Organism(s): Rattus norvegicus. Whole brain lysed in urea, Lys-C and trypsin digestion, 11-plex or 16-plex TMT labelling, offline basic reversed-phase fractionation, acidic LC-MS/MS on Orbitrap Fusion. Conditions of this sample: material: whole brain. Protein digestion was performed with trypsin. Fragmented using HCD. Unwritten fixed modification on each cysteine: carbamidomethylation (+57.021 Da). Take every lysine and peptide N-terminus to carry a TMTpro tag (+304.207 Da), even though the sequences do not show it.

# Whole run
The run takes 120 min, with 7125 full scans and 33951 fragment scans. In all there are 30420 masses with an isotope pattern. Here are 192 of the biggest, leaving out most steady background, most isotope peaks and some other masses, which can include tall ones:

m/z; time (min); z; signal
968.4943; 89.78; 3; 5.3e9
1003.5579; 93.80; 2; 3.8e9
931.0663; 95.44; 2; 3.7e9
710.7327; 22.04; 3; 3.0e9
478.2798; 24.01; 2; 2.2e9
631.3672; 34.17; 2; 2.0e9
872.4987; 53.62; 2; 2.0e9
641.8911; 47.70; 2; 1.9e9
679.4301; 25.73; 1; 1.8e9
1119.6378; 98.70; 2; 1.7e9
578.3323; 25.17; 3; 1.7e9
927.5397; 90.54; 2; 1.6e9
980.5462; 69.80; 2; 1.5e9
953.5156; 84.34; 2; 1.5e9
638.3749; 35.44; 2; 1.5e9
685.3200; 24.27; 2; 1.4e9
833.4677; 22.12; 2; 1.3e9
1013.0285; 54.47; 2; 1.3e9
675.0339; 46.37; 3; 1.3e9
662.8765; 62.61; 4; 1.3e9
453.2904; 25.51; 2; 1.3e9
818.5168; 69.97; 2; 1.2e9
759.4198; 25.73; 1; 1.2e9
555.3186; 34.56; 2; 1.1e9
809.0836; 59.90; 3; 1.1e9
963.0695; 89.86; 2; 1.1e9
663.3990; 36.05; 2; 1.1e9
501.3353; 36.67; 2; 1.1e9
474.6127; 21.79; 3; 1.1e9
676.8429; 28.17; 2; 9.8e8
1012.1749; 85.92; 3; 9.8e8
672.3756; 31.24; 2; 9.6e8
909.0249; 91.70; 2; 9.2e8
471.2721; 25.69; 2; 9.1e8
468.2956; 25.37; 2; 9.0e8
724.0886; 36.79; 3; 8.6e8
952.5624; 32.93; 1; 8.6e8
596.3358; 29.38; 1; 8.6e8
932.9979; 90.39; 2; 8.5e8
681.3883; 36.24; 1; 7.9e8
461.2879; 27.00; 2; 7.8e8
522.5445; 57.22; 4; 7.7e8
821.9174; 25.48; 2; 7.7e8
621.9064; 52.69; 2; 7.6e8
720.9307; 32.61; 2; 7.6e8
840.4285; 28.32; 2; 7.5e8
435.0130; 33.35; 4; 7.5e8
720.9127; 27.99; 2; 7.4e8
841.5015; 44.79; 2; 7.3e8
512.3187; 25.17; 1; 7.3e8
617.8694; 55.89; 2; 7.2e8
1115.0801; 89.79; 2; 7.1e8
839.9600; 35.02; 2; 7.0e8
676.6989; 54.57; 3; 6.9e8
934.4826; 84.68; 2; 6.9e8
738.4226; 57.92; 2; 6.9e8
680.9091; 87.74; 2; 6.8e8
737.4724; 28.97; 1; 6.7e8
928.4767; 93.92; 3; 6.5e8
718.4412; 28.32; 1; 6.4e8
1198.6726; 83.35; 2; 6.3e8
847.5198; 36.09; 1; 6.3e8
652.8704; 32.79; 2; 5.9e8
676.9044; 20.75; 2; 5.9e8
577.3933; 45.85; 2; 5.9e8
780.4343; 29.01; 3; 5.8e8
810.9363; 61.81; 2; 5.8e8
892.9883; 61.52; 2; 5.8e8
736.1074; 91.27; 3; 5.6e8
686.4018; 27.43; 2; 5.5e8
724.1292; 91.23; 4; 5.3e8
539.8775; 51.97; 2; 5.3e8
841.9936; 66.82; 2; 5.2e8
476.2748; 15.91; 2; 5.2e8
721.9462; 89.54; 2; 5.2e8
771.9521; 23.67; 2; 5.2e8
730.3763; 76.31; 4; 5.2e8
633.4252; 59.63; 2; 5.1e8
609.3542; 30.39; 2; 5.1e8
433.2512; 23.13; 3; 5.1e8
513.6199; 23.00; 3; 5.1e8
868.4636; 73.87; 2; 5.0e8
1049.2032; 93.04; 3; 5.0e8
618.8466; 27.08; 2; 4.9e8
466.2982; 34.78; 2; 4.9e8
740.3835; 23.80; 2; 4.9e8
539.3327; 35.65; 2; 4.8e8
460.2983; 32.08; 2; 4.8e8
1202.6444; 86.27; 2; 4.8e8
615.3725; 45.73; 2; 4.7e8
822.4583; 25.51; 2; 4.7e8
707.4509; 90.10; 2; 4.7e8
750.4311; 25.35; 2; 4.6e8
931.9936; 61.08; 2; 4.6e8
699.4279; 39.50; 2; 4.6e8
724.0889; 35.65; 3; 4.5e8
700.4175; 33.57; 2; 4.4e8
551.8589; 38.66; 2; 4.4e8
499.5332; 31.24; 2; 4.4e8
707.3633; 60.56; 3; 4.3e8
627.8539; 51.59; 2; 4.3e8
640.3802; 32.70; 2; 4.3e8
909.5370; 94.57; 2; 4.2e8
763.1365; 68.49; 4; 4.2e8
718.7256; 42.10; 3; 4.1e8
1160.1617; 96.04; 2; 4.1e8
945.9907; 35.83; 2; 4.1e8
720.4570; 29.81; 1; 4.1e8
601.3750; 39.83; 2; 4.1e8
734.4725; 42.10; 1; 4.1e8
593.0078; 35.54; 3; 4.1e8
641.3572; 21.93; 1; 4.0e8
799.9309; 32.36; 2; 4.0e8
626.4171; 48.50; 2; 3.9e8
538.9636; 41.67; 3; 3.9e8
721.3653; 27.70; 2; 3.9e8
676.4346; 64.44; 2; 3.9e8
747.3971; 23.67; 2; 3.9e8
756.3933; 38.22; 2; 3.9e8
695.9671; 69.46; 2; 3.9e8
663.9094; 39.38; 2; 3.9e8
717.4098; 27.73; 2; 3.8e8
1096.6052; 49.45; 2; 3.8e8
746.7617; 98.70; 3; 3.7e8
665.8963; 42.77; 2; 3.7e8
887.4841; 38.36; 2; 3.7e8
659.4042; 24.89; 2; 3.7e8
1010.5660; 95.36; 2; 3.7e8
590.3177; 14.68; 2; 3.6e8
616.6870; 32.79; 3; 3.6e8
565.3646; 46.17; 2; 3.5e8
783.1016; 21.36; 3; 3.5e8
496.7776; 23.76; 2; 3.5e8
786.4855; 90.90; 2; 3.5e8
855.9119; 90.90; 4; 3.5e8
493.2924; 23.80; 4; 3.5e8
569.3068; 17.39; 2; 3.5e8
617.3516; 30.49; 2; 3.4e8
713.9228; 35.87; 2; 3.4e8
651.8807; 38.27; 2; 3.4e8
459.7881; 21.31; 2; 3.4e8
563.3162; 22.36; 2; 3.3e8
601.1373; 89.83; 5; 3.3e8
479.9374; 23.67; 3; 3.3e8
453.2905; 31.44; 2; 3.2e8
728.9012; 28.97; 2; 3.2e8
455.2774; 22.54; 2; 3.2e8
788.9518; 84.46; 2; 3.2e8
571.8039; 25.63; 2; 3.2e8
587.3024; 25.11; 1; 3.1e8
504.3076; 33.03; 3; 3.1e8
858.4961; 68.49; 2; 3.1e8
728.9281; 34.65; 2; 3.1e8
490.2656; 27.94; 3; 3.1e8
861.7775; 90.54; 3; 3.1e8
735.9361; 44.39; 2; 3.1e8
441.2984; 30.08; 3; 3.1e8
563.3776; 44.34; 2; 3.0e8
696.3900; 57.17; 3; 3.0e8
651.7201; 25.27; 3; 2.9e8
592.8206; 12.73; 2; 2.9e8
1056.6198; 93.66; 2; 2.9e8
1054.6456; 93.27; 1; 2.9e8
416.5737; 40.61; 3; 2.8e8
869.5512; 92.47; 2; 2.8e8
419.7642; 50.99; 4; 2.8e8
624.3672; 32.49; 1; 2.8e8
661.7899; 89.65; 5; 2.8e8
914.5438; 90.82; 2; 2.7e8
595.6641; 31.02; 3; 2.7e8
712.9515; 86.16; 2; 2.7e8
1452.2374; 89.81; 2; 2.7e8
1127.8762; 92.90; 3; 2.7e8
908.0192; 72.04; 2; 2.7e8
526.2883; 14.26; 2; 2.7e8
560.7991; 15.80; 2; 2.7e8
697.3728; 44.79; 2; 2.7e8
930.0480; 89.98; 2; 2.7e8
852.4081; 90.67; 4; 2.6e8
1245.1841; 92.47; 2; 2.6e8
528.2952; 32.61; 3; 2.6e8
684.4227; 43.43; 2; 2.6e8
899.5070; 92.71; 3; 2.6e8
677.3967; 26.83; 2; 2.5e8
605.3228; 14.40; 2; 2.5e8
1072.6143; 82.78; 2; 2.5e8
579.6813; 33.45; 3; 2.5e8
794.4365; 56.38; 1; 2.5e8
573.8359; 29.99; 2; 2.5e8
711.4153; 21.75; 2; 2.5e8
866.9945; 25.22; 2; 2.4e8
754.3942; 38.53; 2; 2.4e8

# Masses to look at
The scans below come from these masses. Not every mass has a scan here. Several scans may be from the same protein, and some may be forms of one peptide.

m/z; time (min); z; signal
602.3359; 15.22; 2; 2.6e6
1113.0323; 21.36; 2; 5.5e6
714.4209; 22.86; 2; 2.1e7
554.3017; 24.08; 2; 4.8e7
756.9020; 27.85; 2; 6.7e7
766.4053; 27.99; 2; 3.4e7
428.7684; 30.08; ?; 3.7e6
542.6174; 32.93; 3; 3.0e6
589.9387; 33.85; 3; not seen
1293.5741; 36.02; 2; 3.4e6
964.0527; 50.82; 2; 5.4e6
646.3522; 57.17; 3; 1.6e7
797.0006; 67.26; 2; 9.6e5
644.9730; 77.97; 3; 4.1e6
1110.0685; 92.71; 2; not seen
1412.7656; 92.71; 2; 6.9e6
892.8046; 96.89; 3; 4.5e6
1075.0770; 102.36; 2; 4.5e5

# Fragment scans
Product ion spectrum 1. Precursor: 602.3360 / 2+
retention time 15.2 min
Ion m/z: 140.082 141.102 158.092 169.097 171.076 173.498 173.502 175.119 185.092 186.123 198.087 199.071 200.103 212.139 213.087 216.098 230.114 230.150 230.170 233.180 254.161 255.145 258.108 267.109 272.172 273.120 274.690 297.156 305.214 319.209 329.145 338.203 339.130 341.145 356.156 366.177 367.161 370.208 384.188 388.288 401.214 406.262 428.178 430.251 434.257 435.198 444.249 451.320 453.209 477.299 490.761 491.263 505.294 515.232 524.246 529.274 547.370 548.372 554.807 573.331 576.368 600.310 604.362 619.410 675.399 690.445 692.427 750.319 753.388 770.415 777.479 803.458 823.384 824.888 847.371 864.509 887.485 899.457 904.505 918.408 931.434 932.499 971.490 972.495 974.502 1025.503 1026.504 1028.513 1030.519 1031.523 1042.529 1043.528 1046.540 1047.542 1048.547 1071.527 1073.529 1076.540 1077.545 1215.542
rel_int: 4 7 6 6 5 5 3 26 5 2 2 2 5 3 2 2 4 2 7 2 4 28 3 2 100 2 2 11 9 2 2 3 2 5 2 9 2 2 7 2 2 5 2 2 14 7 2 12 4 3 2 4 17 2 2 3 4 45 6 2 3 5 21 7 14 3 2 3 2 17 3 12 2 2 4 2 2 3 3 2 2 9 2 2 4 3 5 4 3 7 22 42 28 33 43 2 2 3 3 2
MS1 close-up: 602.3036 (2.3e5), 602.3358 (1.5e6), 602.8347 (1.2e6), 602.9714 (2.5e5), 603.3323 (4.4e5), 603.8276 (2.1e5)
Peak labels:
175.12  y1 +R
272.17  y2 +P
401.21  y3 +E
529.27  y4 +Q
600.31  y5 +A
770.42  y7 +AV
434.26  b1 +E
505.29  b2 +A
604.36  b3 +V
675.40  b4 +A
803.46  b5 +Q
932.50  b6 +E
158.09  y1-NH3
254.16  y2-H2O
255.15  y2-NH3
384.19  y3-NH3
753.39  y7-NH3
406.26  a1
477.30  a2
576.37  a3
904.51  a6
329.15  internal-AQE
370.21  internal-AVAQ
305.21  intact tag
Top hit: EAVAQEPR (99%)
Another precursor seems to contribute: REPAEAPGGGTGMDR (3+, m/z 602.30): y8 750.32, y9 847.37, b5 887.49, y10 918.41, y13 1215.54

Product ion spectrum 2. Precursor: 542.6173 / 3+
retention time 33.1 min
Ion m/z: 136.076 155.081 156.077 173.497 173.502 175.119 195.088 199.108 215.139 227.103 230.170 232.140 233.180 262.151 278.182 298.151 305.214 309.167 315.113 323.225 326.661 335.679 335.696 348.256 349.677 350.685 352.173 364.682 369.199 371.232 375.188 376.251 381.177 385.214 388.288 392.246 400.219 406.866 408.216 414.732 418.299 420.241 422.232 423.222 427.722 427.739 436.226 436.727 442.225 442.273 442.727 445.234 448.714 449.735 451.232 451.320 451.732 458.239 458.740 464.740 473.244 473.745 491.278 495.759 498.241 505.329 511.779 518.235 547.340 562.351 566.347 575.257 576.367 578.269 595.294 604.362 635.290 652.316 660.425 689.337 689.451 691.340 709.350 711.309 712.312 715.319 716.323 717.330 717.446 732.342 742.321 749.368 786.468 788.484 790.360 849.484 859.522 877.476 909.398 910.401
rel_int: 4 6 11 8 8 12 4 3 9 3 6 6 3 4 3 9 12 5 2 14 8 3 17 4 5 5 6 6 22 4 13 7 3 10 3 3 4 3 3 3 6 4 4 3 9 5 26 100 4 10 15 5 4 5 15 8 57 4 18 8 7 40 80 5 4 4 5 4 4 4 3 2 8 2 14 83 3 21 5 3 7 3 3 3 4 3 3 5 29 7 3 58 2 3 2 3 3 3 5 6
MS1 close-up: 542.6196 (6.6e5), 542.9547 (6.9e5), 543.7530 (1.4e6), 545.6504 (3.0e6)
Peak labels:
175.12  y1 +R
232.14  y2 +G
369.20  y3 +H
498.24  y4 +E
595.29  y5 +P
298.15  y5++
652.32  y6 +G
326.66  y6++
749.37  y7 +P
375.19  y7++
909.40  y8 +C
376.25  b1 +A
491.28  b2 +D
604.36  b3 +L
717.45  b4 +L
877.48  b5 +C
352.17  y3-NH3
578.27  y5-NH3
635.29  y6-NH3
732.34  y7-NH3
348.26  a1
576.37  a3
689.45  a4
849.48  a5
315.11  internal-CPG
381.18  internal-PGPE
518.24  internal-PGPEH
575.26  internal-PGPEHG
305.21  intact tag
Top hit: ADLLCPGPEHGR (99%)

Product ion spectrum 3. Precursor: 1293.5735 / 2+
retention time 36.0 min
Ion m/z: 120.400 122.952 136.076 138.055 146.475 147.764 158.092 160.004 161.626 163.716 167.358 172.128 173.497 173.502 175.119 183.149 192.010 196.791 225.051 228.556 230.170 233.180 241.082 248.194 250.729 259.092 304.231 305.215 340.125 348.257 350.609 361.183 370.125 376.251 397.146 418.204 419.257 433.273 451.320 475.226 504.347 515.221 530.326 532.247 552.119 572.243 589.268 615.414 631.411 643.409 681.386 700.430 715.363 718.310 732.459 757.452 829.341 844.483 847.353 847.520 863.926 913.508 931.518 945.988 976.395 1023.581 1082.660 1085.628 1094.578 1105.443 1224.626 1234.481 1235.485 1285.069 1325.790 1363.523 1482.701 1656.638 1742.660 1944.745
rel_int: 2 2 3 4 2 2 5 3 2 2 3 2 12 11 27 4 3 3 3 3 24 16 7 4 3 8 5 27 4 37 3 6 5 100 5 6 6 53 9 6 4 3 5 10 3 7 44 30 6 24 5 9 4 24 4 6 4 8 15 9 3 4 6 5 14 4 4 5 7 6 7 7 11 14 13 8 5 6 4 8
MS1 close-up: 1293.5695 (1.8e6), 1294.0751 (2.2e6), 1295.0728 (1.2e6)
Peak labels:
175.12  y1 +R
361.18  y3 +GE
418.20  y4 +G
475.23  y5 +G
532.25  y6 +G
589.27  y7 +G
718.31  y8 +E
847.35  y9 +E
976.40  y10 +E
1105.44  y11 +E
1234.48  y12 +E
1363.52  y13 +E
1742.66  y16 +SYE
376.25  b1 +A
433.27  b2 +G
530.33  b3 +P
643.41  b4 +L
700.43  b5 +G
757.45  b6 +G
844.48  b7 +S
931.52  b8 +S
1094.58  b9 +Y
158.09  y1-NH3
515.22  y6-NH3
572.24  y7-NH3
829.34  y9-H2O
913.51  b8-H2O
348.26  a1
615.41  a4
1285.07  precursor-NH3++
241.08  internal-EE-H2O
259.09  internal-EE
136.08  imm Y
305.22  intact tag
Top hit: AGPLGGSSYEEEEEEEGGGGGER (99%)

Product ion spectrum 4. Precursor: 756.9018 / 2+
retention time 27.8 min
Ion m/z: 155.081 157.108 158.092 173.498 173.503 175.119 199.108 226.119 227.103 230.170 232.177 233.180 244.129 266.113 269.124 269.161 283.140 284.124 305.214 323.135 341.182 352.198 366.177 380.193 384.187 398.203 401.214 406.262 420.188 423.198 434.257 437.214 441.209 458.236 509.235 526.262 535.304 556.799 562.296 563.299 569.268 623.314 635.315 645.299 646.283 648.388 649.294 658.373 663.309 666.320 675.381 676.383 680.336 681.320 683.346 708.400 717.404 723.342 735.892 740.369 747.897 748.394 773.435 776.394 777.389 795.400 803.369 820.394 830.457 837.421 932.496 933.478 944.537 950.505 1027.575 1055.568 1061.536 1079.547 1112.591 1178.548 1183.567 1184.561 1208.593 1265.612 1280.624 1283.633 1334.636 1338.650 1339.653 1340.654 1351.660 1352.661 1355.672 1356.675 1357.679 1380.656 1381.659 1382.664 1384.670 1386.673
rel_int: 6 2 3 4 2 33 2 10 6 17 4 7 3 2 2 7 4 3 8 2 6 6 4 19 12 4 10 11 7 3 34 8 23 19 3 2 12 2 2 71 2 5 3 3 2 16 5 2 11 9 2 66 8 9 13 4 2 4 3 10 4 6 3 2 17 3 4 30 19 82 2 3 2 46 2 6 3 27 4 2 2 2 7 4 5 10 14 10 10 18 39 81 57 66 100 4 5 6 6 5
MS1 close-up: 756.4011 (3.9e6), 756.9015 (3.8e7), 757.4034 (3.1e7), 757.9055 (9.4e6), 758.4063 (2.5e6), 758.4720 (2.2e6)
Peak labels:
175.12  y1 +R
401.21  y3 +PE
458.24  y4 +G
683.35  y6 +PQ
740.37  y7 +G
837.42  y8 +P
950.51  y9 +L
1079.55  y10 +E
434.26  b1 +E
563.30  b2 +E
676.38  b3 +L
773.44  b4 +P
830.46  b5 +G
1055.57  b7 +PQ
1112.59  b8 +G
157.11  y1-H2O
158.09  y1-NH3
384.19  y3-NH3
441.21  y4-NH3
569.27  y5-NH3
666.32  y6-NH3
723.34  y7-NH3
820.39  y8-NH3
932.50  y9-H2O
933.48  y9-NH3
1061.54  y10-H2O
658.37  b3-H2O
406.26  a1
535.30  a2
648.39  a3
1027.58  a7
747.90  precursor-H2O++
748.39  precursor-NH3++
155.08  internal-PG
199.11  internal-PE-CO
226.12  internal-PQ
227.10  internal-PE
266.11  internal-GPE-H2O
283.14  internal-GPQ
284.12  internal-GPE
380.19  internal-PGPQ
437.21  internal-PGPQG
509.24  internal-PQGPE
305.21  intact tag
Top hit: EELPGPQGPER (99%)

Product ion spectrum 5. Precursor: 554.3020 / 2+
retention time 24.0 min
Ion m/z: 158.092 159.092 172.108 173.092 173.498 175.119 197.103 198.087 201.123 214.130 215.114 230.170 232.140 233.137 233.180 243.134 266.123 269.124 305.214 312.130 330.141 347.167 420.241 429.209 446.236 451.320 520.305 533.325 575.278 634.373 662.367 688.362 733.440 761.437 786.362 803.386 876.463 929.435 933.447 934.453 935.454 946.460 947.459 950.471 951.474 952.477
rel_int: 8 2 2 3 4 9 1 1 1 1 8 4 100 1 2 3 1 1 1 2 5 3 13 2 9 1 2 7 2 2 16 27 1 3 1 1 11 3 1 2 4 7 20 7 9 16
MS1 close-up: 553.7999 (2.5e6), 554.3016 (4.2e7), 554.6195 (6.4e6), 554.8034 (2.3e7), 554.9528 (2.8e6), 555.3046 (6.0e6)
Peak labels:
175.12  y1 +R
232.14  y2 +G
347.17  y3 +D
446.24  y4 +V
575.28  y5 +E
688.36  y6 +L
420.24  b1 +D
533.33  b2 +L
662.37  b3 +E
761.44  b4 +V
876.46  b5 +D
158.09  y1-NH3
214.13  y2-H2O
215.11  y2-NH3
330.14  y3-NH3
429.21  y4-NH3
634.37  a3
733.44  a4
243.13  internal-LE
305.21  intact tag
Top hit: DLEVDGR (99%)

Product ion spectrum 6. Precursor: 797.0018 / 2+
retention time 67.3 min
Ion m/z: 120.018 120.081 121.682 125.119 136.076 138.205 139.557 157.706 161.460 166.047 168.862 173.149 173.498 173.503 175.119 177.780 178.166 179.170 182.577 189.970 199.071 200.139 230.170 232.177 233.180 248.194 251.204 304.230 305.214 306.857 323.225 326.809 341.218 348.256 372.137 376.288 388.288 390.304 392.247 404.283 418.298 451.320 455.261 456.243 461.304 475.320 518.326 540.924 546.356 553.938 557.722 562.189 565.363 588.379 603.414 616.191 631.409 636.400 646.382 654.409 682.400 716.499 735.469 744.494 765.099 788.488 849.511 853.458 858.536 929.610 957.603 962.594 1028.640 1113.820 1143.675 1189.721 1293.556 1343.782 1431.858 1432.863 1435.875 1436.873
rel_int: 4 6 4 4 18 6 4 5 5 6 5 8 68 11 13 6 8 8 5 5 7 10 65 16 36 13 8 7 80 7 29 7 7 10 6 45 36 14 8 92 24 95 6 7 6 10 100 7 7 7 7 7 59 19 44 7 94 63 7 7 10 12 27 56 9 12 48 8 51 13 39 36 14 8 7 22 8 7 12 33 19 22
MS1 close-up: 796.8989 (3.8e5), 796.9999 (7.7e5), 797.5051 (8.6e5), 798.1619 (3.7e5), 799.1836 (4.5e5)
Peak labels:
451.32  y1 +K
565.36  y2 +N
636.40  y3 +A
735.47  y4 +V
849.51  y5 +N
962.59  y6 +I
1189.72  y8 +NI
404.28  b1 +V
518.33  b2 +N
631.41  b3 +I
744.49  b4 +I
858.54  b5 +N
957.60  b6 +V
1028.64  b7 +A
376.29  a1
603.41  a3
716.50  a4
929.61  a6
788.49  precursor-NH3++
341.22  internal-NII
455.26  internal-NIIN
305.21  intact tag
Top hit: VNIINVANK (99%)

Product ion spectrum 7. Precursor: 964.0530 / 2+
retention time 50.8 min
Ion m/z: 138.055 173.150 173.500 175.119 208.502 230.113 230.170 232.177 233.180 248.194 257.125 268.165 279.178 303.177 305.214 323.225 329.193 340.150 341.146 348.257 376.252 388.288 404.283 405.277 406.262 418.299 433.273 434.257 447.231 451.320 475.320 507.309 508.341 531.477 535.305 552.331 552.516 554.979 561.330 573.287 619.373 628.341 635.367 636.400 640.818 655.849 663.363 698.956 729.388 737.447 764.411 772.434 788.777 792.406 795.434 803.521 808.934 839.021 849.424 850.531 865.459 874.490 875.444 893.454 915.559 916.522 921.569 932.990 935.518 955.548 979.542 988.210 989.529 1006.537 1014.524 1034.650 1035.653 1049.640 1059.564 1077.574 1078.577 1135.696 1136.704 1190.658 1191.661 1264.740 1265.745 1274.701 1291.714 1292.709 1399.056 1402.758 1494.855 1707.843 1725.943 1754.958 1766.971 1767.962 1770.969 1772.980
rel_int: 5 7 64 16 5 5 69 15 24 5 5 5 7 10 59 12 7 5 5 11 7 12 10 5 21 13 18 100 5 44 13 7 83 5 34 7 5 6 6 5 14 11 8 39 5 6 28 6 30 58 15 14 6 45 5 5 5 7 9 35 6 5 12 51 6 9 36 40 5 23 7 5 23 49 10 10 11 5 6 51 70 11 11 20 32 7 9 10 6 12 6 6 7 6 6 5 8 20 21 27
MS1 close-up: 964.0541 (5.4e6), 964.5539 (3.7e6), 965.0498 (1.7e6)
Peak labels:
451.32  y1 +K
508.34  y2 +G
636.40  y3 +Q
737.45  y4 +T
850.53  y5 +L
921.57  y6 +A
1034.65  y7 +L
1135.70  y8 +T
1264.74  y9 +E
434.26  b1 +E
535.31  b2 +T
663.36  b3 +Q
792.41  b4 +E
893.45  b5 +T
1006.54  b6 +L
1077.57  b7 +A
1190.66  b8 +L
1291.71  b9 +T
619.37  y3-NH3
875.44  b5-H2O
1059.56  b7-H2O
406.26  a1
507.31  a2
635.37  a3
764.41  a4
865.46  a5
955.55  precursor-NH3++
230.11  internal-TQ
305.21  intact tag
1035.65  y7 M+1
1136.70  y8 M+1
1265.75  y9 M+1
Top hit: ETQETLALTQGK (99%)

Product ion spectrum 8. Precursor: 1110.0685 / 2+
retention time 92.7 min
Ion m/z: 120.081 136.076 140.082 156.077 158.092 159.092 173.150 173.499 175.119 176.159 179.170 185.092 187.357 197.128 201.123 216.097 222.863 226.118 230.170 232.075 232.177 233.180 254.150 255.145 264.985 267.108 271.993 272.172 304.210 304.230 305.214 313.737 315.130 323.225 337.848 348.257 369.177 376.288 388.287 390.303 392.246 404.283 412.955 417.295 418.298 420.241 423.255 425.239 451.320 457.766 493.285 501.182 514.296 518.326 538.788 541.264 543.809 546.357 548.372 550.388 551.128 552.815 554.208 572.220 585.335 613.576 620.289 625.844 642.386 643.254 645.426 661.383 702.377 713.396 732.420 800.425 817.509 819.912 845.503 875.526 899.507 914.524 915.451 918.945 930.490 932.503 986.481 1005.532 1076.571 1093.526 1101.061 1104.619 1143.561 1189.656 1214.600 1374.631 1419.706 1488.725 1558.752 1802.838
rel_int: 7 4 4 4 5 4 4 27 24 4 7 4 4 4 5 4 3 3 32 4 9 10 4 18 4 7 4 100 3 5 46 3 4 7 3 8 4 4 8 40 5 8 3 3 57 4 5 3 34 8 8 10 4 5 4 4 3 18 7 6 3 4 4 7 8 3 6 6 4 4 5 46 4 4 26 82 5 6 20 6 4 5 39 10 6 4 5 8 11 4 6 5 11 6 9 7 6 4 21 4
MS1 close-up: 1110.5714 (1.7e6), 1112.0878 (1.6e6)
Peak labels:
175.12  y1 +R
272.17  y2 +P
514.30  y4 +LE
585.34  y5 +A
713.40  y6 +Q
800.43  y7 +S
915.45  y8 +D
1143.56  y10 +LD
1214.60  y11 +A
1374.63  y12 +C
1558.75  y14 +AL
418.30  b1 +I
546.36  b2 +Q
661.38  b3 +D
732.42  b4 +A
845.50  b5 +L
1005.53  b6 +C
1076.57  b7 +A
1189.66  b8 +L
1419.71  b10 +DD
158.09  y1-NH3
255.15  y2-NH3
1488.73  b11-H2O
390.30  a1
817.51  a5
1101.06  precursor-H2O++
216.10  internal-SQ
232.08  internal-CA
315.13  internal-QDA
305.21  intact tag
Top hit: IQDALCALDDSQALEPR (99%)

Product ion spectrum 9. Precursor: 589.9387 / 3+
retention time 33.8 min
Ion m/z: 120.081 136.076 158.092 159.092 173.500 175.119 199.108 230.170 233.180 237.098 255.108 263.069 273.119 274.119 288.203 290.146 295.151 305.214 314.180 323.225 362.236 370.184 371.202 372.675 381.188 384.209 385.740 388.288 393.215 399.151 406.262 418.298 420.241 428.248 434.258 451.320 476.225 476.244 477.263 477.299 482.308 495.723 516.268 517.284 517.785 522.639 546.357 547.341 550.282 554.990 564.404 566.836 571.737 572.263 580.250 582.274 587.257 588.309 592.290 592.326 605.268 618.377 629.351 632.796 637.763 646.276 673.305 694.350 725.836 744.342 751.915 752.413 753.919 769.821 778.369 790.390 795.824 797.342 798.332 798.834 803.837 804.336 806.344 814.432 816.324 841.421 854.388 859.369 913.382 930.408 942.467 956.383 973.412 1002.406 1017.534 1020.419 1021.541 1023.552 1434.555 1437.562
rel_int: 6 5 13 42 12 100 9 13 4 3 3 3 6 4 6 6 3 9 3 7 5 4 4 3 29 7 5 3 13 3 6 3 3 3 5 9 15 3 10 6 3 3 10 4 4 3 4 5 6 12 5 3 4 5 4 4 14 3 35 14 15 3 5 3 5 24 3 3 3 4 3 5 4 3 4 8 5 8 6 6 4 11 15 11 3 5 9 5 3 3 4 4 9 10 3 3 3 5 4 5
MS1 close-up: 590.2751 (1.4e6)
Peak labels:
175.12  y1 +R
290.15  y2 +D
476.23  y3 +W
605.27  y4 +E
381.19  y5++ +R
495.72  y7++ +ND
646.28  y9++ +DW
362.24  b1 +G
477.26  b2 +D
592.29  b3 +D
778.37  b4 +W
582.27  b7++ +NDR
797.34  b10++ +EWD
158.09  y1-NH3
273.12  y2-NH3
587.26  y4-H2O
744.34  y5-NH3
372.68  y5-NH3++
859.37  y6-NH3
973.41  y7-NH3
580.25  y8-NH3++
637.76  y9-NH3++
159.09  imm W
305.21  intact tag
Top hit: GDDWNDREWDR (98%)

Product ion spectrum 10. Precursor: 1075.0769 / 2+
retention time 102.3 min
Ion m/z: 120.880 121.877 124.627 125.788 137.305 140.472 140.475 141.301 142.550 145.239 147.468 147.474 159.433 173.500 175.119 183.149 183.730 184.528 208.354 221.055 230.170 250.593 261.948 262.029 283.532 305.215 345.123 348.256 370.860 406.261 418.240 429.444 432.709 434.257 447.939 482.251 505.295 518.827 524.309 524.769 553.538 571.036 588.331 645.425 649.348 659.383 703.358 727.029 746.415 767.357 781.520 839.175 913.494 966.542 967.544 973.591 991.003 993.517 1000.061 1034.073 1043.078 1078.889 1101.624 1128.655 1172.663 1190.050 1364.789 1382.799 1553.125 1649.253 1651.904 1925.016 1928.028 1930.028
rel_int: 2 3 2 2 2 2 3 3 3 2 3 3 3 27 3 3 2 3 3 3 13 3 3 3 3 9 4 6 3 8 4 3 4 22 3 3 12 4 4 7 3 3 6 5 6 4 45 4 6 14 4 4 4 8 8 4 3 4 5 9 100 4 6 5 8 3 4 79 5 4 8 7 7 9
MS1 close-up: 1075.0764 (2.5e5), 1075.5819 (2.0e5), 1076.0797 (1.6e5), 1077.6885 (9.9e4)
Peak labels:
175.12  y1 +R
418.24  y4 +SGV
659.38  y6 +QL
746.42  y7 +S
1101.62  y10 +ELL
1172.66  y11 +A
1382.80  y13 +PI
434.26  b1 +E
505.30  b2 +A
767.36  b4 +M(ox)D
1364.79  y13-H2O
1651.90  y16-CH4SO
588.33  b3-CH4SO
703.36  b4-CH4SO
913.49  b6-CH4SO
406.26  a1
1043.08  precursor-CH4SO++
524.31  internal-PIAEL
305.22  intact tag
Top hit: EAM(ox)DPIAELLSQLSGVR (99%)

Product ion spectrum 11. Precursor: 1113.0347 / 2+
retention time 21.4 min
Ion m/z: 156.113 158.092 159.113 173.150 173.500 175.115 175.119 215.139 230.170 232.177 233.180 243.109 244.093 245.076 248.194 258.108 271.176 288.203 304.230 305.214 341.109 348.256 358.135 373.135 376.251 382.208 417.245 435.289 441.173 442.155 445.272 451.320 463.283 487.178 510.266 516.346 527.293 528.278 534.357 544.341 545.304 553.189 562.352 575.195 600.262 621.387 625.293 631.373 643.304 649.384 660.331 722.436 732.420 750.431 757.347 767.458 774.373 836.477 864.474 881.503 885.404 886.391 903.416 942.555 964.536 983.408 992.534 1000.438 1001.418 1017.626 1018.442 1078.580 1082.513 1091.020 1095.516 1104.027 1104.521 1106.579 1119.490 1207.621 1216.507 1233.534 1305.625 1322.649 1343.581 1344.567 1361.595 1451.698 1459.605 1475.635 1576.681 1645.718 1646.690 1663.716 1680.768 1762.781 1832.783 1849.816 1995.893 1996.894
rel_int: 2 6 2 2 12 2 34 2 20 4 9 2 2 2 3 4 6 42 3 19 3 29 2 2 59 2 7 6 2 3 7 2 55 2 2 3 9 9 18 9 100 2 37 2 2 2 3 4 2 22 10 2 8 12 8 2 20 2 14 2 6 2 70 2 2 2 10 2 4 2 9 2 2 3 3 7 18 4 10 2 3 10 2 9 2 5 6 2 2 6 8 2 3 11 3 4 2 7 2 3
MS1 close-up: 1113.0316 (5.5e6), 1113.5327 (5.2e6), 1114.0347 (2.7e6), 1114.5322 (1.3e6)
Peak labels:
175.12  y1 +R
288.20  y2 +L
417.25  y3 +E
545.30  y4 +Q
660.33  y5 +D
774.37  y6 +N
903.42  y7 +E
1018.44  y8 +D
1119.49  y9 +T
1233.53  y10 +N
1361.60  y11 +Q
1475.64  y12 +N
1576.68  y13 +T
1663.72  y14 +S
1762.78  y15 +V
1849.82  y16 +S
376.25  b1 +A
463.28  b2 +S
562.35  b3 +V
649.38  b4 +S
750.43  b5 +T
864.47  b6 +N
992.53  b7 +Q
1106.58  b8 +N
1207.62  b9 +T
1322.65  b10 +D
1451.70  b11 +E
1680.77  b13 +ND
158.09  y1-NH3
271.18  y2-NH3
527.29  y4-H2O
528.28  y4-NH3
643.30  y5-NH3
757.35  y6-NH3
885.40  y7-H2O
886.39  y7-NH3
1000.44  y8-H2O
1001.42  y8-NH3
1216.51  y10-NH3
1343.58  y11-H2O
1344.57  y11-NH3
1645.72  y14-H2O
1646.69  y14-NH3
1832.78  y16-NH3
445.27  b2-H2O
544.34  b3-H2O
631.37  b4-H2O
732.42  b5-H2O
1305.63  b10-NH3
348.26  a1
435.29  a2
534.36  a3
621.39  a4
722.44  a5
836.48  a6
964.54  a7
1078.58  a8
1104.03  precursor-H2O++
1104.52  precursor-NH3++
243.11  internal-NQ
244.09  internal-EN
245.08  internal-DE
258.11  internal-QE
358.14  internal-NDQ
373.14  internal-DQE
487.18  internal-ENDQ
305.21  intact tag
Top hit: ASVSTNQNTDENDQELR (99%)

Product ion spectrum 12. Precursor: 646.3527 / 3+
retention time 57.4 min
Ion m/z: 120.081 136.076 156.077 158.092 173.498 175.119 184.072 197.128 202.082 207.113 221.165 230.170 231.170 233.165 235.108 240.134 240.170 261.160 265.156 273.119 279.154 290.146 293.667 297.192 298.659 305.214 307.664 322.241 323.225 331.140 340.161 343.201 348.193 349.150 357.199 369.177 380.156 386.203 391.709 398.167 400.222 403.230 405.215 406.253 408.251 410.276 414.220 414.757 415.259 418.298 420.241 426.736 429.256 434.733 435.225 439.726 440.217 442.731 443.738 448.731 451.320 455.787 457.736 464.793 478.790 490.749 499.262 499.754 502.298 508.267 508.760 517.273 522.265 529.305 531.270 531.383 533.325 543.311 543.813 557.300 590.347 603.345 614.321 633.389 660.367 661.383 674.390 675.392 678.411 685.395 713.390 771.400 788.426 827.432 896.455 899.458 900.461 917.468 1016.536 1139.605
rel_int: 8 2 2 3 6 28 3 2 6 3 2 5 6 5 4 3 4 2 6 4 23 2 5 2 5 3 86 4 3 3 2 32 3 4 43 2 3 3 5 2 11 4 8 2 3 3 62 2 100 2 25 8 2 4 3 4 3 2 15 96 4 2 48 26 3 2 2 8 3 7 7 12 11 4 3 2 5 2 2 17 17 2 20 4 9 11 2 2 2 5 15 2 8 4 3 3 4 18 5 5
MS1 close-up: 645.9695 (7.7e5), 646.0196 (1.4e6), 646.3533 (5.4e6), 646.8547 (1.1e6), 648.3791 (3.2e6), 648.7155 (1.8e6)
Peak labels:
175.12  y1 +R
290.15  y2 +D
403.23  y3 +L
502.30  y4 +V
603.35  y5 +T
660.37  y6 +G
788.43  y7 +Q
917.47  y8 +E
1016.54  y9 +V
420.24  b1 +D
533.33  b2 +L
590.35  b3 +G
661.38  b4 +A
158.09  y1-NH3
273.12  y2-NH3
386.20  y3-NH3
771.40  y7-NH3
899.46  y8-H2O
633.39  a4
305.21  intact tag
Top hit: DLGAM(ox)IVEQGTVLDR (90%)

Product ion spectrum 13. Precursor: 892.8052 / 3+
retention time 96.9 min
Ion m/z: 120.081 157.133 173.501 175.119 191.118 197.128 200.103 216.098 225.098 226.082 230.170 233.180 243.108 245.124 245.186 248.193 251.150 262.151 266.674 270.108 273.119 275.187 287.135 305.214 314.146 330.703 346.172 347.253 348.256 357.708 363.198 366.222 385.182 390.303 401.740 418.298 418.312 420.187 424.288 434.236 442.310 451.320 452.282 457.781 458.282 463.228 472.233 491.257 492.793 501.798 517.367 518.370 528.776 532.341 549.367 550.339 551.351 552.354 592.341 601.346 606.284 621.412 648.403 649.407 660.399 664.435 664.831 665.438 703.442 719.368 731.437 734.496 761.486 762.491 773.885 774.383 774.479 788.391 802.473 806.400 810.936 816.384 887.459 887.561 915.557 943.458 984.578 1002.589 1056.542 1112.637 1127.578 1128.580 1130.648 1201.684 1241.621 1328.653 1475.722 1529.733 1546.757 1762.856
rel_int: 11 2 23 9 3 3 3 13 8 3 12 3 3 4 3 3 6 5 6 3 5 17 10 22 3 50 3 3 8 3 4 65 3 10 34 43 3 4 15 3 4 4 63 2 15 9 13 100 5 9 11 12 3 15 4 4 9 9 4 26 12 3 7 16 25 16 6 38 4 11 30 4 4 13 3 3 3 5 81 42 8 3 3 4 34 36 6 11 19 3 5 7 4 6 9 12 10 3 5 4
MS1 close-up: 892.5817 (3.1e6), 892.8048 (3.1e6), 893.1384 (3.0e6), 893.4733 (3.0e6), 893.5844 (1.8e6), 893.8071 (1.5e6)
Peak labels:
175.12  y1 +R
262.15  y2 +S
363.20  y3 +T
434.24  y4 +A
491.26  y5 +G
606.28  y6 +D
719.37  y7 +L
806.40  y8 +S
943.46  y9 +H
472.23  y9++
1056.54  y10 +L
528.78  y10++
1127.58  y11 +A
1241.62  y12 +N
1328.65  y13 +S
664.83  y13++
1475.72  y14 +F
1546.76  y15 +A
773.89  y15++
418.30  b1 +L
532.34  b2 +N
660.40  b3 +Q
731.44  b4 +A
802.47  b5 +A
915.56  b6 +I
1002.59  b7 +S
1130.65  b8 +Q
1201.68  b9 +A
245.12  y2-NH3
346.17  y3-NH3
788.39  y8-H2O
463.23  y9-H2O++
1529.73  y15-NH3
984.58  b7-H2O
1112.64  b8-H2O
390.30  a1
703.44  a4
774.48  a5
887.56  a6
200.10  internal-QA
216.10  internal-SQ
225.10  internal-HS
243.11  internal-NQ
251.15  internal-LH
273.12  internal-SNA
287.14  internal-SQA
314.15  internal-NQA
385.18  internal-NQAA
420.19  internal-AFSN
120.08  imm F
305.21  intact tag
774.38  y15++ M+1
1128.58  y11 M+1
Top hit: LNQAAISQAFSNALHSLDGATSR (99%)

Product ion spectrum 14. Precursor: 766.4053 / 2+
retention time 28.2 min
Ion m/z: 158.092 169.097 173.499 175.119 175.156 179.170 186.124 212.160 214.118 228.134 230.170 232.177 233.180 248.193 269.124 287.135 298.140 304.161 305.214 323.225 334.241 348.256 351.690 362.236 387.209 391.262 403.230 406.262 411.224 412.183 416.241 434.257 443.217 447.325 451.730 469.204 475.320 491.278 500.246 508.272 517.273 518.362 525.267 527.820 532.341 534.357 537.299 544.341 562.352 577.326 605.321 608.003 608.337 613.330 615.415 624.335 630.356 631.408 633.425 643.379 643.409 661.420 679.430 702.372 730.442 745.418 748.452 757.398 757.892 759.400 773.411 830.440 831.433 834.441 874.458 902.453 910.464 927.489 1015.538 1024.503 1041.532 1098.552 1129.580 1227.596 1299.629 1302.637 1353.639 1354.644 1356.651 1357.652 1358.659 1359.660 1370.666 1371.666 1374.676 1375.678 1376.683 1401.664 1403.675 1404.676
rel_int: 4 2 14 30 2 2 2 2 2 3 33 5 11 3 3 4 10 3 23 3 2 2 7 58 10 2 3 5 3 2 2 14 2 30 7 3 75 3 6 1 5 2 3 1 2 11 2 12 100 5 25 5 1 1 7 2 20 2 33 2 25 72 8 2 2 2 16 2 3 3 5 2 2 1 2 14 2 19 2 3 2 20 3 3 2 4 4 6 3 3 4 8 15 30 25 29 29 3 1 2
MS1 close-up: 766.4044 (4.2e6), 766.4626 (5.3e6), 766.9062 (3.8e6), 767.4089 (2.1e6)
Peak labels:
175.12  y1 +R
304.16  y2 +E
403.23  y3 +V
517.27  y4 +N
630.36  y5 +I
759.40  y6 +E
830.44  y7 +A
927.49  y8 +P
1041.53  y9 +N
1098.55  y10 +G
434.26  b1 +E
491.28  b2 +G
605.32  b3 +N
702.37  b4 +P
773.41  b5 +A
902.45  b6 +E
1015.54  b7 +I
1129.58  b8 +N
158.09  y1-NH3
287.14  y2-NH3
500.25  y4-NH3
613.33  y5-NH3
910.46  y8-NH3
1024.50  y9-NH3
406.26  a1
577.33  a3
745.42  a5
874.46  a6
757.40  precursor-H2O++
757.89  precursor-NH3++
269.12  internal-GNP
298.14  internal-PAE
411.22  internal-PAEI
412.18  internal-NPAE
525.27  internal-PAEIN
624.34  internal-PAEINV
305.21  intact tag
Top hit: EGNPAEINVER (99%)

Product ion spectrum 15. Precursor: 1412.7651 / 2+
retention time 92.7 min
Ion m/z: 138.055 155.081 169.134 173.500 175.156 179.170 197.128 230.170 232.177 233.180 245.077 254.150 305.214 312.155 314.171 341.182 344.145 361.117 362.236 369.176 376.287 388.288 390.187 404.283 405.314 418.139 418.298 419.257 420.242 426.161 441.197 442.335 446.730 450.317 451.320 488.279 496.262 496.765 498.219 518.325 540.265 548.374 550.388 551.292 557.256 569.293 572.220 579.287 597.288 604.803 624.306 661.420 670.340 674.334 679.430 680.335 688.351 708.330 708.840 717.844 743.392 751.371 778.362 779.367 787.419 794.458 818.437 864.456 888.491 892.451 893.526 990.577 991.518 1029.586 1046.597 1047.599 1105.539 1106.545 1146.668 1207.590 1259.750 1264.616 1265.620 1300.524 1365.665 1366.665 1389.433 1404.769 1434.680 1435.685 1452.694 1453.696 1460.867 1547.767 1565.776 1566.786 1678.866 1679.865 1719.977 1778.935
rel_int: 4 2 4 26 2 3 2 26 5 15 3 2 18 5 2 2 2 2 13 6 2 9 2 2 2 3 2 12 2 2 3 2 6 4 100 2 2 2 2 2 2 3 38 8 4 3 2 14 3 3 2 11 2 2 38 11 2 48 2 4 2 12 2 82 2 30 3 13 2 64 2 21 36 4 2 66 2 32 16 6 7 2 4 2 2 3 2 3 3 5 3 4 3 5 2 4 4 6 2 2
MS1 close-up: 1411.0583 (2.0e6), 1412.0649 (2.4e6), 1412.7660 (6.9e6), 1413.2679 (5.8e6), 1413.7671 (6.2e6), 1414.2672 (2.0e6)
Peak labels:
451.32  y1 +K
550.39  y2 +V
679.43  y3 +E
794.46  y4 +D
893.53  y5 +V
990.58  y6 +P
1047.60  y7 +G
1146.67  y8 +V
1259.75  y9 +L
362.24  b1 +G
419.26  b2 +G
579.29  b3 +C
708.33  b4 +E
779.37  b5 +A
892.45  b6 +I
991.52  b7 +V
1106.55  b8 +D
1207.59  b9 +T
1264.62  b10 +G
1365.67  b11 +T
1452.69  b12 +S
1565.78  b13 +L
1678.87  b14 +L
661.42  y3-H2O
1029.59  y7-H2O
1434.68  b12-H2O
1547.77  b13-H2O
551.29  a3
680.34  a4
751.37  a5
864.46  a6
155.08  internal-GP
169.13  internal-PV-CO
197.13  internal-PV
245.08  internal-DE
254.15  internal-VGP
312.16  internal-PVD
314.17  internal-EAI
344.15  internal-VDE
361.12  internal-CEA
369.18  internal-GPVD
418.14  internal-GCEA
441.20  internal-PVDE
540.27  internal-PVDEV
305.21  intact tag
1435.69  b12-H2O M+1
1453.70  b12 M+1
1566.79  b13 M+1
1679.87  b14 M+1
Top hit: GGCEAIVDTGTSLLVGPVDEVK (99%)

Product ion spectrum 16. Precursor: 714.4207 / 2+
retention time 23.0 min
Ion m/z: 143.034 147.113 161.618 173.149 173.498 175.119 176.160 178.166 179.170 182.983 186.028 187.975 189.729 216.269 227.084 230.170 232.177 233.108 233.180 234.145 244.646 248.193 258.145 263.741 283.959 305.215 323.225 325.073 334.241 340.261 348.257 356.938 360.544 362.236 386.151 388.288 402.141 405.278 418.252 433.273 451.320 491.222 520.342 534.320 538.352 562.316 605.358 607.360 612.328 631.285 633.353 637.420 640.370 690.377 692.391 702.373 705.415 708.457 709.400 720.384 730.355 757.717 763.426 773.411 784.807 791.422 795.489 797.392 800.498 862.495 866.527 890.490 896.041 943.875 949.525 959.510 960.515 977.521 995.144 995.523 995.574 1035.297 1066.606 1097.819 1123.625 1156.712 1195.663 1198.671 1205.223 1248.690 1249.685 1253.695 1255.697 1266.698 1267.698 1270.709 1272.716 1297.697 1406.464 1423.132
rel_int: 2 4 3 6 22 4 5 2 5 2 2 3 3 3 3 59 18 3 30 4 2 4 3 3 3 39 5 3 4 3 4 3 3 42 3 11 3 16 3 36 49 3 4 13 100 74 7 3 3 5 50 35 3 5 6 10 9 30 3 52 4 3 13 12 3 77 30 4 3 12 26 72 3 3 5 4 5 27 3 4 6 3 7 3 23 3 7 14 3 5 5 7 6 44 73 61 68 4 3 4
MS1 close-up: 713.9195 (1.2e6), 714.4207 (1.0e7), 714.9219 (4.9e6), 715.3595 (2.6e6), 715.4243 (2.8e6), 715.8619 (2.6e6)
Peak labels:
451.32  y1 +K
538.35  y2 +S
637.42  y3 +V
708.46  y4 +A
795.49  y5 +S
866.53  y6 +A
995.57  y7 +E
1066.61  y8 +A
362.24  b1 +G
433.27  b2 +A
562.32  b3 +E
633.35  b4 +A
720.38  b5 +S
791.42  b6 +A
890.49  b7 +V
977.52  b8 +S
520.34  y2-H2O
702.37  b5-H2O
773.41  b6-H2O
959.51  b8-H2O
334.24  a1
405.28  a2
534.32  a3
605.36  a4
692.39  a5
763.43  a6
862.50  a7
949.53  a8
705.42  precursor-H2O++
258.15  internal-SAV
305.22  intact tag
960.52  b8-H2O M+1
Top hit: GAEASAVSK (99%)

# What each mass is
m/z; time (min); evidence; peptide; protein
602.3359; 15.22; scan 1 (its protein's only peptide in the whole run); EAVAQEPR; Ica1 (rests on one peptide)
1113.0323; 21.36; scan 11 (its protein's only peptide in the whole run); ASVSTNQNTDENDQELR; Tnks1bp1 (rests on one peptide)
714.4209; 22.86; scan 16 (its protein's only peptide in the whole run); GAEASAVSK; Marcksl1 (rests on one peptide)
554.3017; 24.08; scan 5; DLEVDGR; Rab9b
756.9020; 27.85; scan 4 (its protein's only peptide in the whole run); EELPGPQGPER; Nudcd3 (rests on one peptide)
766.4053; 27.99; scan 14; EGNPAEINVER; Srrt
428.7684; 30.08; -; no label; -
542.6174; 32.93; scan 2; ADLLCPGPEHGR; Sema4f
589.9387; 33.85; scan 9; GDDWNDREWDR; Srrt
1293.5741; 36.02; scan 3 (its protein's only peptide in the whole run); AGPLGGSSYEEEEEEEGGGGGER; Nectin1 (rests on one peptide)
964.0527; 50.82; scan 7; ETQETLALTQGK; Ppfia1
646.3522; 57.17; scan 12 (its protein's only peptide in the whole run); DLGAM(ox)IVEQGTVLDR; Stx16 (rests on one peptide)
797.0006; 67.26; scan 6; VNIINVANK; Eif2a
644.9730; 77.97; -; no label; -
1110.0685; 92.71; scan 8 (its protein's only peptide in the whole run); IQDALCALDDSQALEPR; Snx19 (rests on one peptide)
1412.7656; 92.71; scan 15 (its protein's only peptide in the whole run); GGCEAIVDTGTSLLVGPVDEVK; Ctsd (rests on one peptide)
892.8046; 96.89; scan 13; LNQAAISQAFSNALHSLDGATSR; Astn1
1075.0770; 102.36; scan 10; EAM(ox)DPIAELLSQLSGVR; Kcmf1

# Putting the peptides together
- Scans 9 and 14: 2 peptides of Arsenite-resistance protein 2 (Srrt, A0A8I6AM26). These scans cover residues 35-45 and 590-600 of its 874 residues.